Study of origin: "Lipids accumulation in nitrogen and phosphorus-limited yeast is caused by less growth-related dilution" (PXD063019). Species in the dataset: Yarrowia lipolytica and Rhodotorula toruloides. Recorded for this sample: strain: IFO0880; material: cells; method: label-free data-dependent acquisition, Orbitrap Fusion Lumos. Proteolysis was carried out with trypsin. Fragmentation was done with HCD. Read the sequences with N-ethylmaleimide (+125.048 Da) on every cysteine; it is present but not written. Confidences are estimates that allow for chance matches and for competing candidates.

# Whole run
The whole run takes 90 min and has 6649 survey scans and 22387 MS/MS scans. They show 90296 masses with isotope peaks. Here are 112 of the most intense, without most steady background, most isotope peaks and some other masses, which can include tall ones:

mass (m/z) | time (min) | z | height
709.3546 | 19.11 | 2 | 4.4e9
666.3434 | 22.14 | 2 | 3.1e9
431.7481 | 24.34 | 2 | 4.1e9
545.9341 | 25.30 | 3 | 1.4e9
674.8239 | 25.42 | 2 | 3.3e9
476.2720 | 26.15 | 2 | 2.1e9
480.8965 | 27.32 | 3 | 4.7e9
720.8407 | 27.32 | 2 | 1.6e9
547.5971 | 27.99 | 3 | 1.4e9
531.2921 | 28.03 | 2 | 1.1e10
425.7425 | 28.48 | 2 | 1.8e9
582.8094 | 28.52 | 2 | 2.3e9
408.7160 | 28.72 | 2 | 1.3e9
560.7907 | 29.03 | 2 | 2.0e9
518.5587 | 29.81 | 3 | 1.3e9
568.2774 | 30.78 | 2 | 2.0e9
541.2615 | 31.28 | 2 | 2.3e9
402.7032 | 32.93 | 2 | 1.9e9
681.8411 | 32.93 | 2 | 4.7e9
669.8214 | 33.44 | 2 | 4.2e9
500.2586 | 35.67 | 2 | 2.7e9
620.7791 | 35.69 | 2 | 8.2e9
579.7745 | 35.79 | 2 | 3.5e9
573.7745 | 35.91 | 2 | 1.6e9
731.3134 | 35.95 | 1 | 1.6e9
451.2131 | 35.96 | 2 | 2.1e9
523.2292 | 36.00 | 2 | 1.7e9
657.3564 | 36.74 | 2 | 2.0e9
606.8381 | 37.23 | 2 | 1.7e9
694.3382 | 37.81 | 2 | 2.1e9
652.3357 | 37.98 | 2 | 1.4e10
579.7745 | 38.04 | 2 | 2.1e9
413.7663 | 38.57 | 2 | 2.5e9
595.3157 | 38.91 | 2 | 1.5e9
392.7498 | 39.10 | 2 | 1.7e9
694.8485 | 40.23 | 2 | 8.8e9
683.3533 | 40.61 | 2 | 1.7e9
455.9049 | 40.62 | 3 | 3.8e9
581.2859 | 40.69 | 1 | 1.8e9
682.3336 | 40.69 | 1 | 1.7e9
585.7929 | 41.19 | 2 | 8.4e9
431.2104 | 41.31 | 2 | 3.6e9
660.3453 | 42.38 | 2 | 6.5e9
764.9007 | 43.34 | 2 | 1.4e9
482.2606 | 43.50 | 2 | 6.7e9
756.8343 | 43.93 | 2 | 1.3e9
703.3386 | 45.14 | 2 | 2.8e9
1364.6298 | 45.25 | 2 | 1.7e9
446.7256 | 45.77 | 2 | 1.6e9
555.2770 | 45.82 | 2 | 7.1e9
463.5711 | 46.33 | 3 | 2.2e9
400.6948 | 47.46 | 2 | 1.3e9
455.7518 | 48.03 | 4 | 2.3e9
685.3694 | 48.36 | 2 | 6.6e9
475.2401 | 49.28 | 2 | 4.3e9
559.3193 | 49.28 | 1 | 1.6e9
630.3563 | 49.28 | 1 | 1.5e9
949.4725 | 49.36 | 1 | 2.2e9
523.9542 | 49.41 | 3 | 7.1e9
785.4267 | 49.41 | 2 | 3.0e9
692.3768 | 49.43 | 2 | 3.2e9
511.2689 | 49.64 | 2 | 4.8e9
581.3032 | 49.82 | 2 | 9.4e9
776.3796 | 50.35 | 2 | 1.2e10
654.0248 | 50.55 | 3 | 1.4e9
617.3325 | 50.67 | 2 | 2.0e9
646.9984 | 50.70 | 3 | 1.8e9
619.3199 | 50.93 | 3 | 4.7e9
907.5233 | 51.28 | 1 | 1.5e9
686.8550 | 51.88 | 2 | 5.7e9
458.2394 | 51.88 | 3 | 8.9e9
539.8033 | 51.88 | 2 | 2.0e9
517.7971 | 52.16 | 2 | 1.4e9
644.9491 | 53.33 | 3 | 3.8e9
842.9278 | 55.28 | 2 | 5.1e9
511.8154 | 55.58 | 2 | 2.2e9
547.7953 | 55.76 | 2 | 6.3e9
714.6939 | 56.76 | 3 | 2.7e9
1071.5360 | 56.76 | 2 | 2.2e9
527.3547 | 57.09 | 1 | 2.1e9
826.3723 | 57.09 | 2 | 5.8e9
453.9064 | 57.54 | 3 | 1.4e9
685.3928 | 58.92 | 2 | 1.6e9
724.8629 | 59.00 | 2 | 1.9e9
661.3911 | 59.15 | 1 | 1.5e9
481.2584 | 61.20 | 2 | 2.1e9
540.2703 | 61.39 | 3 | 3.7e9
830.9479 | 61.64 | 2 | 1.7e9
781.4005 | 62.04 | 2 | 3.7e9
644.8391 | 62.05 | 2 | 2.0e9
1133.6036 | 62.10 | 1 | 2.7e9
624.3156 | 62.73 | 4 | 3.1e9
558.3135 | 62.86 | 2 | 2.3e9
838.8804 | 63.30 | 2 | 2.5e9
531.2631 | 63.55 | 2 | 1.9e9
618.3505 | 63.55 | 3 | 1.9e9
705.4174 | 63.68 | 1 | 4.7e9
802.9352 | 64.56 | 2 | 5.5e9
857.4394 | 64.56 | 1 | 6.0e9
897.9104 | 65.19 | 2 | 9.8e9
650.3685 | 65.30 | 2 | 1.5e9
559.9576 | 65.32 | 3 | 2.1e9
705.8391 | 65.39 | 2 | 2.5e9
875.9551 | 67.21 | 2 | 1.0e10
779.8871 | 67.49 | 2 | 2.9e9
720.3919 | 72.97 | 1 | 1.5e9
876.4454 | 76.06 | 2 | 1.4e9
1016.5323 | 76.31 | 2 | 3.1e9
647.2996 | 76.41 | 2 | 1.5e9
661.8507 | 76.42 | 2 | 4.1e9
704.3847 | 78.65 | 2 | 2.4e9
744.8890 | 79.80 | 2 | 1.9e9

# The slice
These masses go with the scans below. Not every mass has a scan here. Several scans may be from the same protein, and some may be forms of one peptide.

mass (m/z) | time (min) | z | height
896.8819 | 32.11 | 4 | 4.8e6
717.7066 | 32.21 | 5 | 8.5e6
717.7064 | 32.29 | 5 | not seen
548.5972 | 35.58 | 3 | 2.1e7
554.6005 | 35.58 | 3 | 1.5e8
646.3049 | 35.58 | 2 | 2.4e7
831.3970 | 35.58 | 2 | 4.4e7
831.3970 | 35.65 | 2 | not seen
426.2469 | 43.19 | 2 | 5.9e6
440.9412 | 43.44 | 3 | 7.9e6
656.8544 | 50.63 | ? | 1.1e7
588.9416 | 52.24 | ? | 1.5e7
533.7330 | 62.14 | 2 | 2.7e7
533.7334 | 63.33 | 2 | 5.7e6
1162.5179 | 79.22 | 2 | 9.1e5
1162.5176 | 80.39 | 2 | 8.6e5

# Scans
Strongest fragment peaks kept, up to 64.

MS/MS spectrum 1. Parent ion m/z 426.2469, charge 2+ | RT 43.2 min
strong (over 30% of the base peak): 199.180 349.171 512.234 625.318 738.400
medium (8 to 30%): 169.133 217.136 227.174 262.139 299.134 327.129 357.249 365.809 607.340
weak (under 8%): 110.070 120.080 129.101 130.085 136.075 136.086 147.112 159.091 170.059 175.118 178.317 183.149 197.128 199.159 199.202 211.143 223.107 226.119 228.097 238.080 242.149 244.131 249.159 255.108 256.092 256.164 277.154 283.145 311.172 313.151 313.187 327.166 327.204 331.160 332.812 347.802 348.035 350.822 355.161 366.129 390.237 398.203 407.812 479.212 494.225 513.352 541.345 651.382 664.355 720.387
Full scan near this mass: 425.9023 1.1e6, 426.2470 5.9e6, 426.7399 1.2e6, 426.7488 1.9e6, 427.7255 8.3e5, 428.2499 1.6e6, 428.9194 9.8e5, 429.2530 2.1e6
Fragment assignments: 147.112 = y1, 262.139 = y2, 349.171 = y3, 512.234 = y4, 625.318 = y5, 738.400 = y6, 227.174 = b2, 129.101 = y1-H2O, 130.085 = y1-NH3, 244.131 = y2-H2O, 331.160 = y3-H2O, 494.225 = y4-H2O, 720.387 = y6-H2O, 199.180 = a2, 249.159 = internal LY-CO, 277.154 = internal LY, 366.129 = internal YSD, 390.237 = internal LLY, 479.212 = internal LYSD, 136.075 = immonium Y
Peptide matches: {"ILLYSDK": 0.95}
Protein: Calcium binding protein 39 (Rt10032_c12g4892, A0A511KLQ0)

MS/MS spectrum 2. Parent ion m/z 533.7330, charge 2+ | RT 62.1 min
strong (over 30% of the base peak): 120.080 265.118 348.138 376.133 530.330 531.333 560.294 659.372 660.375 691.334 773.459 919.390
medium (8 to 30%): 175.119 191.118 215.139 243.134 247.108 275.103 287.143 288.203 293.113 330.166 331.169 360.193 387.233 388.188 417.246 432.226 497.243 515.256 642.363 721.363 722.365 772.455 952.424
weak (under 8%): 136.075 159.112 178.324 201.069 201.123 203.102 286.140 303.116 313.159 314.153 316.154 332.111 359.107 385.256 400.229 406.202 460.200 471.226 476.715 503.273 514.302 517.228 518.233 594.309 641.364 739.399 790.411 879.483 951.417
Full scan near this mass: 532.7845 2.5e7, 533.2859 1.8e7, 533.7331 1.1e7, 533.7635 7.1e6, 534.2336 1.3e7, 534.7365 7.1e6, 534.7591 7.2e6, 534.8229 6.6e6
Fragment assignments: 175.119 = y1, 503.273 = y4, 560.294 = y5, 691.334 = y6, 919.390 = y7, 460.200 = y7++, 376.133 = b2, 348.138 = a2, 120.080 = immonium F
Peptide matches: {"FCMGAAWR": 0.98}
Protein: biotin synthase (RHTO0S_03e03840g, A0A061ALU0)
Looks chimeric with: EYIELELR, charge 2, m/z 532.78; its peaks: 288.203 = y2, 293.113 = b2, 417.246 = y3, 530.330 = y4, 659.372 = y5, 772.455 = y6

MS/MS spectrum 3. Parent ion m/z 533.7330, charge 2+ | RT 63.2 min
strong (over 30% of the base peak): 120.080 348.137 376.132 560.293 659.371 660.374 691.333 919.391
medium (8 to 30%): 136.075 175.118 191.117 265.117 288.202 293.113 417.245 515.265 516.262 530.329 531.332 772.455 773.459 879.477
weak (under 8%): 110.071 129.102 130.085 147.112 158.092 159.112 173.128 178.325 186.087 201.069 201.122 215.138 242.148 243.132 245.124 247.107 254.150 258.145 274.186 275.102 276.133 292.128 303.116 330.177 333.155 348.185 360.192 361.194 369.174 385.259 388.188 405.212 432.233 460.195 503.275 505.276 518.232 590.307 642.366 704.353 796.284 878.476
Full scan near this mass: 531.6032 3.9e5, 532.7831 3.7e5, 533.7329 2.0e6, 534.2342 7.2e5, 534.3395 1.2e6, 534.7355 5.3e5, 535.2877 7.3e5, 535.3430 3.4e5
Same precursor as scan 2. Recurring here: that scan's b2, y1, y4, y5, y6, y7 and y7++.
Fragment assignments: 175.118 = y1, 361.194 = y2, 432.233 = y3, 503.275 = y4, 560.293 = y5, 691.333 = y6, 919.391 = y7, 460.195 = y7++, 376.132 = b2, 158.092 = y1-NH3, 348.137 = a2, 120.080 = immonium F
Peptide matches: {"FCMGAAWR": 0.99}
Protein: biotin synthase (RHTO0S_03e03840g, A0A061ALU0)

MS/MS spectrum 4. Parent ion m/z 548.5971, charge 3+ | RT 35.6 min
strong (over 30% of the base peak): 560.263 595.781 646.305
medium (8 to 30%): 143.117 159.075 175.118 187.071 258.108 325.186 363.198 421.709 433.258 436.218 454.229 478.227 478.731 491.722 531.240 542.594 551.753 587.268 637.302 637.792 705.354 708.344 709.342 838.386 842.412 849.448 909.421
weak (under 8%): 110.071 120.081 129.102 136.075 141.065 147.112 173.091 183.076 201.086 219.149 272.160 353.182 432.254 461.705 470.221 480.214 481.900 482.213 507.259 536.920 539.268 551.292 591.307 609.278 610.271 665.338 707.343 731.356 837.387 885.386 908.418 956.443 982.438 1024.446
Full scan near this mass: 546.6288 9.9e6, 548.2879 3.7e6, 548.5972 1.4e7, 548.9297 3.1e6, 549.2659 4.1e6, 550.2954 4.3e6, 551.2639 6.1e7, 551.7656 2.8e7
Fragment assignments: 175.118 = y1, 363.198 = y3, 478.227 = y4, 591.307 = y5, 705.354 = y6, 842.412 = y7, 421.709 = y7++, 478.731 = y8++, 560.263 = y9++, 595.781 = y10++, 646.305 = y11++, 731.356 = y13++, 183.076 = b2, 353.182 = b4, 454.229 = b5, 470.221 = b9++, 551.753 = y9-NH3++, 587.268 = y10-NH3++, 637.302 = y11-H2O++, 637.792 = y11-NH3++, 436.218 = b5-H2O, 507.259 = b6-H2O, 461.705 = b9-NH3++, 325.186 = a4, 542.594 = p-H2O+++, 173.091 = internal TA, 272.160 = internal GLT, 110.071 = immonium H, 136.075 = immonium Y
Peptide matches: {"[Glu->pyro-Glu]-EAGLTAYNHNLDTSR": 0.70}
Protein: biotin synthase (RHTO0S_03e03840g, A0A061ALU0), if the peptide is right

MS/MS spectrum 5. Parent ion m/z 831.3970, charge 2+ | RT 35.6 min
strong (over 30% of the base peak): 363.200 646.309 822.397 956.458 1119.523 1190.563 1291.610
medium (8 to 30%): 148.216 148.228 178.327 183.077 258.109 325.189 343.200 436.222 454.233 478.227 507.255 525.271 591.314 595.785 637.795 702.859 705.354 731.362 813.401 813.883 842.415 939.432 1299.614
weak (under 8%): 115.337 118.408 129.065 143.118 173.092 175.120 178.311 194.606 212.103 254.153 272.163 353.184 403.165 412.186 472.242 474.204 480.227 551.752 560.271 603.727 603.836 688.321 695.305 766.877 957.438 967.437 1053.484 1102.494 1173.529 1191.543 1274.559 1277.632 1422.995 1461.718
Fragment assignments: 175.120 = y1, 363.200 = y3, 478.227 = y4, 591.314 = y5, 705.354 = y6, 842.415 = y7, 956.458 = y8, 1119.523 = y9, 560.271 = y9++, 1190.563 = y10, 595.785 = y10++, 1291.610 = y11, 646.309 = y11++, 702.859 = y12++, 1461.718 = y13, 731.362 = y13++, 766.877 = y14++, 258.109 = b3, 472.242 = b5, 957.438 = b9, 1299.614 = b12, 1102.494 = y9-NH3, 551.752 = y9-NH3++, 1173.529 = y10-NH3, 637.795 = y11-NH3++, 183.077 = b2-H2O, 353.184 = b4-H2O, 454.233 = b5-H2O, 525.271 = b6-H2O, 939.432 = b9-H2O, 1053.484 = b10-H2O, 173.092 = a2, 822.397 = p-H2O++, 129.065 = internal AG, 254.153 = internal GLT-H2O, 272.163 = internal GLT, 343.200 = internal AGLT
Peptide matches: {"EAGLTAYNHNLDTSR": 0.99}
Protein: biotin synthase (RHTO0S_03e03840g, A0A061ALU0)

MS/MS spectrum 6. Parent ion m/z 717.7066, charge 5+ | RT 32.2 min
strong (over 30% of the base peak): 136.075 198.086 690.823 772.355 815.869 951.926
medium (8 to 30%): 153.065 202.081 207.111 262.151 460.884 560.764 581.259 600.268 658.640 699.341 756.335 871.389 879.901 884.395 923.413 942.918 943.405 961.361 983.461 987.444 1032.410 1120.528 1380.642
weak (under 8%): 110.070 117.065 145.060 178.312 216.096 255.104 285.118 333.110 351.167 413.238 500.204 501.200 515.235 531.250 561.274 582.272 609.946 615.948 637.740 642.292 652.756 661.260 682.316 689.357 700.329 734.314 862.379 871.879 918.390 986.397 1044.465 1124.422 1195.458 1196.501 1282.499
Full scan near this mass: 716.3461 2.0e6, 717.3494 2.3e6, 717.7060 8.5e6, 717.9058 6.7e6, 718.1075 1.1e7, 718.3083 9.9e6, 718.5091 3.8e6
Fragment assignments: 262.151 = y2, 756.335 = y7, 884.395 = y8, 983.461 = y9, 1120.528 = y10, 560.764 = y10++, 642.292 = y11++, 1380.642 = y12, 690.823 = y12++, 460.884 = y12+++, 772.355 = y13++, 515.235 = y13+++, 815.869 = y14++, 879.901 = y15++, 923.413 = y16++, 615.948 = y16+++, 951.926 = y17++, 987.444 = y18++, 1044.465 = y19++, 145.060 = b2, 216.096 = b3, 682.316 = y12-NH3++, 871.389 = y15-NH3++, 942.918 = y17-H2O++, 943.405 = y17-NH3++, 198.086 = b3-H2O, 661.260 = b14-H2O++, 117.065 = a2, 202.081 = internal SN, 110.070 = immonium H, 136.075 = immonium Y
Peptide matches: {"GSAYDSAYHSGDGAASNAGSQSYPYHVQGHGNESR": 0.90}
Protein: Proteophosphoglycan ppg4 (FGENESH: predicted gene_9.487, A0A0K3CLH3)

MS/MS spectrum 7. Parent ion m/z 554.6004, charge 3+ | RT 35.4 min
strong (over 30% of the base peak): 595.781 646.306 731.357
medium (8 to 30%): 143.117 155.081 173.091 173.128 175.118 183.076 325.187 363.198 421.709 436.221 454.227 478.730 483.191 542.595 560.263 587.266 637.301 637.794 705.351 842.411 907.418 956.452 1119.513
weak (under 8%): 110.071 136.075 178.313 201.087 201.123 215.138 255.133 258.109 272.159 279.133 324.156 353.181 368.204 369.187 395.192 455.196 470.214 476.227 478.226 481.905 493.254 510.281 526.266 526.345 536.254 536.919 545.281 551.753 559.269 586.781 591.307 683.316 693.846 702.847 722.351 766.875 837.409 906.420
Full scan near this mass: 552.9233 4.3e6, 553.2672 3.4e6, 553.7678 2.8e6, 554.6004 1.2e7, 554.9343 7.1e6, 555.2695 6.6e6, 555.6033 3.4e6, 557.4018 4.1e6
The same neutral mass as scan 5, in a different charge state and at about the same time. Shared peaks include that scan's y8, y9, y9++, y10++, y11++, y12++, y13++ and y14++.
Fragment assignments: 175.118 = y1, 363.198 = y3, 478.226 = y4, 591.307 = y5, 705.351 = y6, 353.181 = y6++, 842.411 = y7, 421.709 = y7++, 956.452 = y8, 478.730 = y8++, 1119.513 = y9, 560.263 = y9++, 595.781 = y10++, 646.306 = y11++, 702.847 = y12++, 731.357 = y13++, 766.875 = y14++, 201.087 = b2, 258.109 = b3, 551.753 = y9-NH3++, 586.781 = y10-H2O++, 587.266 = y10-NH3++, 637.301 = y11-H2O++, 637.794 = y11-NH3++, 693.846 = y12-H2O++, 722.351 = y13-H2O++, 183.076 = b2-H2O, 454.227 = b5-H2O, 173.091 = a2, 215.138 = internal LT, 272.159 = internal GLT, 110.071 = immonium H, 136.075 = immonium Y
Peptide matches: {"EAGLTAYNHNLDTSR": 0.99}
Protein: biotin synthase (RHTO0S_03e03840g, A0A061ALU0)

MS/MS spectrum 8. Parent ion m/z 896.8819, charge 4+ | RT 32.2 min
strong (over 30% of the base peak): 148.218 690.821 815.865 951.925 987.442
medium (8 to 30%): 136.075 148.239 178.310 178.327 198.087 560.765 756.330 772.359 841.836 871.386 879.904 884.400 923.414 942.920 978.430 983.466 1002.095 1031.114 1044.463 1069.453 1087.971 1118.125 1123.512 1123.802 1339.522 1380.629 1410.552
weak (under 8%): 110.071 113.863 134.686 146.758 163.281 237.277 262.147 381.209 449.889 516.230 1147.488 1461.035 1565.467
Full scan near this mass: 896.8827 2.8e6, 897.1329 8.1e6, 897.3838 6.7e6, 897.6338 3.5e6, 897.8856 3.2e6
Same neutral mass as scan 6, in a different charge state and at about the same time. Recurring here: that scan's y12++, y13++, y14++, y15++, y16++, y17++, y18++ and y19++.
Fragment assignments: 262.147 = y2, 756.330 = y7, 884.400 = y8, 983.466 = y9, 560.765 = y10++, 1380.629 = y12, 690.821 = y12++, 772.359 = y13++, 815.865 = y14++, 879.904 = y15++, 923.414 = y16++, 951.925 = y17++, 987.442 = y18++, 1044.463 = y19++, 1087.971 = y20++, 1123.512 = y21++, 978.430 = y28+++, 1002.095 = y29+++, 1031.114 = y30+++, 1069.453 = y31+++, 1123.802 = y32+++, 1147.488 = y33+++, 1339.522 = b14, 1410.552 = b15, 841.836 = b18++, 871.386 = y15-NH3++, 942.920 = y17-H2O++, 198.087 = b3-H2O, 110.071 = immonium H, 136.075 = immonium Y
Peptide matches: {"GSAYDSAYHSGDGAASNAGSQSYPYHVQGHGNESR": 0.99}
Protein: Proteophosphoglycan ppg4 (FGENESH: predicted gene_9.487, A0A0K3CLH3)

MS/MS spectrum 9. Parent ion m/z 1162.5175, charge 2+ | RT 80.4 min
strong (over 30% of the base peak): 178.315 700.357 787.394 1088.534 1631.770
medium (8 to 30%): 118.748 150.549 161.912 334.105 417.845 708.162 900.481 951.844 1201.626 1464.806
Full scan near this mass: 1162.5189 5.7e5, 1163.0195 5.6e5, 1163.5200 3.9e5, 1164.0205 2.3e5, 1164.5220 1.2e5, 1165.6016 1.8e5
Fragment assignments: 700.357 = y6, 787.394 = y7, 900.481 = y8, 1088.534 = y10, 1201.626 = y11, 1631.770 = y14, 334.105 = b3
Peptide matches: {"AM[Oxidation]DMEVCTTLGMLSPEQAQK": 0.85, "AMDM[Oxidation]EVCTTLGMLSPEQAQK": 0.05}
The peaks do not settle the modification site.
Protein: biotin synthase (RHTO0S_03e03840g, A0A061ALU0)

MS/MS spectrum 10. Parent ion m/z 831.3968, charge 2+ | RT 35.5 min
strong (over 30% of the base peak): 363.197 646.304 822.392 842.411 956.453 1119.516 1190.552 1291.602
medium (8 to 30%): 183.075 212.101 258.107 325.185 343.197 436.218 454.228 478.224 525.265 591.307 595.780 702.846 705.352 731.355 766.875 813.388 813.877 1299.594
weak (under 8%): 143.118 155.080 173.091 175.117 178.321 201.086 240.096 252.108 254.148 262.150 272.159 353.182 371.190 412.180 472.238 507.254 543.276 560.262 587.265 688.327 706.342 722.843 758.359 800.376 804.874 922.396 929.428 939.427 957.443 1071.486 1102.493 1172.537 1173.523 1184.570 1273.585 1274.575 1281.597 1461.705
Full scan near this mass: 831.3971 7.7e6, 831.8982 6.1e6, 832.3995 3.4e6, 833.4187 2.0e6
The same neutral mass as scan 7, at another charge and at about the same time. Shared peaks include scan 7's y8, y9, y9++, y10++, y11++, y12++, y13++ and y14++.
Fragment assignments: 175.117 = y1, 262.150 = y2, 363.197 = y3, 478.224 = y4, 591.307 = y5, 705.352 = y6, 842.411 = y7, 956.453 = y8, 1119.516 = y9, 560.262 = y9++, 1190.552 = y10, 595.780 = y10++, 1291.602 = y11, 646.304 = y11++, 702.846 = y12++, 1461.705 = y13, 731.355 = y13++, 766.875 = y14++, 201.086 = b2, 258.107 = b3, 371.190 = b4, 472.238 = b5, 543.276 = b6, 706.342 = b7, 957.443 = b9, 1071.486 = b10, 1184.570 = b11, 1299.594 = b12, 1102.493 = y9-NH3, 1172.537 = y10-H2O, 1173.523 = y10-NH3, 587.265 = y10-NH3++, 1273.585 = y11-H2O, 1274.575 = y11-NH3, 722.843 = y13-NH3++, 758.359 = y14-NH3++, 183.075 = b2-H2O, 240.096 = b3-H2O, 353.182 = b4-H2O, 454.228 = b5-H2O, 525.265 = b6-H2O, 688.327 = b7-H2O, 939.427 = b9-H2O, 173.091 = a2, 343.197 = a4, 822.392 = p-H2O++, 252.108 = internal NH, 254.148 = internal GLT-H2O, 272.159 = internal GLT
Peptide matches: {"EAGLTAYNHNLDTSR": 0.99}
Protein: biotin synthase (RHTO0S_03e03840g, A0A061ALU0)

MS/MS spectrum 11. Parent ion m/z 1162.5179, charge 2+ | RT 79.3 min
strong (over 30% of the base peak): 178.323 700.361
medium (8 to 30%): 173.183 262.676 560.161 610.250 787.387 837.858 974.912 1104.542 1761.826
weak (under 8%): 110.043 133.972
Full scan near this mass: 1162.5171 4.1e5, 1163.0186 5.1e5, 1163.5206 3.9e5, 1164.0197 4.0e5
Fragment assignments: 700.361 = y6, 787.387 = y7, 1104.542 = y10
Peptide matches: {"AMDMEVCTTLGM[Oxidation]LSPEQAQK": 0.55}
Protein: biotin synthase (RHTO0S_03e03840g, A0A061ALU0), if the peptide is right

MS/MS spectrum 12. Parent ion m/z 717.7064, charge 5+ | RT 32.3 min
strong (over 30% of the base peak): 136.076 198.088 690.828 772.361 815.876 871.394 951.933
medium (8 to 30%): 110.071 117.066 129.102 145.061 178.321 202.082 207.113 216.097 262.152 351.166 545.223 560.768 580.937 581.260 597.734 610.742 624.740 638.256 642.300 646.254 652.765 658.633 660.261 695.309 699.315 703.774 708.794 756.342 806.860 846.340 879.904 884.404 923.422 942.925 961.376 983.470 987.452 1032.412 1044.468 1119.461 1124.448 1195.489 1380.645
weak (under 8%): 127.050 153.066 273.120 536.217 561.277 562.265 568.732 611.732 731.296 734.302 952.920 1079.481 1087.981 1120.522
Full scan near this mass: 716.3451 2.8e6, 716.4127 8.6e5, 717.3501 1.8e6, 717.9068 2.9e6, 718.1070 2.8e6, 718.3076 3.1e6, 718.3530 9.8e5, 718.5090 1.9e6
The same precursor as scan 6 and at about the same time. Shared peaks include scan 6's y12++, y13++, y14++, y15++, y16++, y17++, y18++ and y19++.
Fragment assignments: 262.152 = y2, 562.265 = y5, 699.315 = y6, 756.342 = y7, 884.404 = y8, 983.470 = y9, 1120.522 = y10, 560.768 = y10++, 642.300 = y11++, 1380.645 = y12, 690.828 = y12++, 772.361 = y13++, 815.876 = y14++, 879.904 = y15++, 923.422 = y16++, 951.933 = y17++, 987.452 = y18++, 658.633 = y18+++, 1044.468 = y19++, 1087.981 = y20++, 145.061 = b2, 216.097 = b3, 273.120 = y5-NH3++, 806.860 = y14-H2O++, 871.394 = y15-NH3++, 942.925 = y17-H2O++, 1079.481 = y20-NH3++, 127.050 = b2-H2O, 198.088 = b3-H2O, 117.066 = a2, 202.082 = internal SN, 110.071 = immonium H, 136.076 = immonium Y
Peptide matches: {"GSAYDSAYHSGDGAASNAGSQSYPYHVQGHGNESR": 0.99}
Protein: Proteophosphoglycan ppg4 (FGENESH: predicted gene_9.487, A0A0K3CLH3)

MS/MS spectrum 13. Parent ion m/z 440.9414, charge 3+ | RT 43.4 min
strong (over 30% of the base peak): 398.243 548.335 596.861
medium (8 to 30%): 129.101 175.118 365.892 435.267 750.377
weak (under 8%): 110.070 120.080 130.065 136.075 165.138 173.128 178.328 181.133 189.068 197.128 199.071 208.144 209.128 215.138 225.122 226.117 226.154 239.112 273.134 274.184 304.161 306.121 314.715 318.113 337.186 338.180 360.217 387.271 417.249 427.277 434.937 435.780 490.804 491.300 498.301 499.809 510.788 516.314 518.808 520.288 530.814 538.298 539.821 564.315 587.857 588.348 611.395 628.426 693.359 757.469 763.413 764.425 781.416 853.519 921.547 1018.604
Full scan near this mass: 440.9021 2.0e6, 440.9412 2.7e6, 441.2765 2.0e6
Fragment assignments: 175.118 = y1, 628.426 = y5, 314.715 = y5++, 757.469 = y6, 435.780 = y7++, 499.809 = y8++, 548.335 = y9++, 365.892 = y9+++, 596.861 = y10++, 398.243 = y10+++, 226.154 = b2, 764.425 = b7, 427.277 = y3-NH3, 611.395 = y5-NH3, 853.519 = y7-NH3, 490.804 = y8-H2O++, 491.300 = y8-NH3++, 539.821 = y9-NH3++, 587.857 = y10-H2O++, 588.348 = y10-NH3++, 208.144 = b2-H2O, 209.128 = b2-NH3, 434.937 = p-H2O+++, 435.267 = p-NH3+++, 226.117 = internal PQ
Peptide matches: {"KPPQIEAILRR": 0.99}
Protein: Calcium binding protein 39 (Rt10032_c12g4892, A0A511KLQ0)
Looks chimeric with: MGEFLER, charge 2, m/z 441.21; its peaks: 189.068 = b2, 304.161 = y2, 318.113 = b3, 564.315 = y4, 693.359 = y5, 750.377 = y6

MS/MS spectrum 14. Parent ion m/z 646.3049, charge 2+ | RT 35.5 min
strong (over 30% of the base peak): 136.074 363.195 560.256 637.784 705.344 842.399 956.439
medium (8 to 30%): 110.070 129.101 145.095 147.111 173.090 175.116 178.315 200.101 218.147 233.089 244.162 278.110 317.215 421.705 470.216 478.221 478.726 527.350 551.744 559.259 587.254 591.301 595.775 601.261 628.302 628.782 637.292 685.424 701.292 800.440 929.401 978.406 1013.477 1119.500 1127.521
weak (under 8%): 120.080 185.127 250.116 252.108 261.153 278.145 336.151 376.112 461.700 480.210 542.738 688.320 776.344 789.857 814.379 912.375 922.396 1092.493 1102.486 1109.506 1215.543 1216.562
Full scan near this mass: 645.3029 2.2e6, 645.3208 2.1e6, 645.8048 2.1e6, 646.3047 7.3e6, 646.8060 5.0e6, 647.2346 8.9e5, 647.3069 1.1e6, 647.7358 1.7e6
Against scan 10, this peptide measures about 370.18 Da lighter. Recurring here: that scan's y4, y5, y6, y7, y8, y9, y9++ and y10++. Shifted by that mass: that scan's b6 to 173.090 (b2 here), b7 to 336.151 (b3 here), b9 to 587.254 (b5 here), b10 to 701.292 (b6 here), b11 to 814.379 (b7 here).
Fragment assignments: 175.116 = y1, 363.195 = y3, 478.221 = y4, 591.301 = y5, 705.344 = y6, 842.399 = y7, 421.705 = y7++, 956.439 = y8, 478.726 = y8++, 1119.500 = y9, 560.256 = y9++, 595.775 = y10++, 173.090 = b2, 336.151 = b3, 587.254 = b5, 701.292 = b6, 814.379 = b7, 929.401 = b8, 688.320 = y6-NH3, 470.216 = y8-NH3++, 1102.486 = y9-NH3, 551.744 = y9-NH3++, 912.375 = b8-NH3, 145.095 = a2, 559.259 = a5, 637.292 = p-H2O++, 637.784 = p-NH3++, 250.116 = internal YN-CO, 252.108 = internal NH, 278.110 = internal YN, 110.070 = immonium H, 136.074 = immonium Y
Peptide matches: {"TAYNHNLDTSR": 0.95}
Protein: biotin synthase (RHTO0S_03e03840g, A0A061ALU0)

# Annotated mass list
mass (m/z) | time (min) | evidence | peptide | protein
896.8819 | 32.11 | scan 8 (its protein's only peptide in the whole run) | GSAYDSAYHSGDGAASNAGSQSYPYHVQGHGNESR | Proteophosphoglycan ppg4 (A0A0K3CLH3) (rests on one peptide)
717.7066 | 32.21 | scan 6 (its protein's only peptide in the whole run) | GSAYDSAYHSGDGAASNAGSQSYPYHVQGHGNESR | Proteophosphoglycan ppg4 (A0A0K3CLH3) (rests on one peptide)
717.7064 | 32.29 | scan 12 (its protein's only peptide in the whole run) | GSAYDSAYHSGDGAASNAGSQSYPYHVQGHGNESR | Proteophosphoglycan ppg4 (A0A0K3CLH3) (rests on one peptide)
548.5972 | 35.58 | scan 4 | [Glu->pyro-Glu]-EAGLTAYNHNLDTSR (uncertain) | biotin synthase (A0A061ALU0), if the peptide is right
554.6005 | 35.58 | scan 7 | EAGLTAYNHNLDTSR | biotin synthase (A0A061ALU0)
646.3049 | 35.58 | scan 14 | TAYNHNLDTSR | biotin synthase (A0A061ALU0)
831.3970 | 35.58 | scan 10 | EAGLTAYNHNLDTSR | biotin synthase (A0A061ALU0)
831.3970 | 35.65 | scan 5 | EAGLTAYNHNLDTSR | biotin synthase (A0A061ALU0)
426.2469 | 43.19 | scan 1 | ILLYSDK | Calcium binding protein 39 (A0A511KLQ0)
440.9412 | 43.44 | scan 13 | KPPQIEAILRR | Calcium binding protein 39 (A0A511KLQ0)
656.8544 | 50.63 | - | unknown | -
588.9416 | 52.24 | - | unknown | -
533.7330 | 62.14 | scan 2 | FCMGAAWR | biotin synthase (A0A061ALU0)
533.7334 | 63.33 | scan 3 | FCMGAAWR | biotin synthase (A0A061ALU0)
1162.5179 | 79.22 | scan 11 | AMDMEVCTTLGM[Oxidation]LSPEQAQK (uncertain) | biotin synthase (A0A061ALU0), if the peptide is right
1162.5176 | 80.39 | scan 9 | AM[Oxidation]DMEVCTTLGMLSPEQAQK (site uncertain) | biotin synthase (A0A061ALU0)

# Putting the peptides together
- Scans 1 and 13: 2 peptides of Calcium binding protein 39 (Rt10032_c12g4892, A0A511KLQ0). These scans cover residues 161-167 and 289-299 of its 334 residues.
- Scans 2, 3, 5, 7, 9, 10 and 14: 4 peptides of biotin synthase (RHTO0S_03e03840g, A0A061ALU0). These scans cover residues 143-150, 171-190 and 193-207 of its 410 residues. Scans 4 and 11 may belong here too.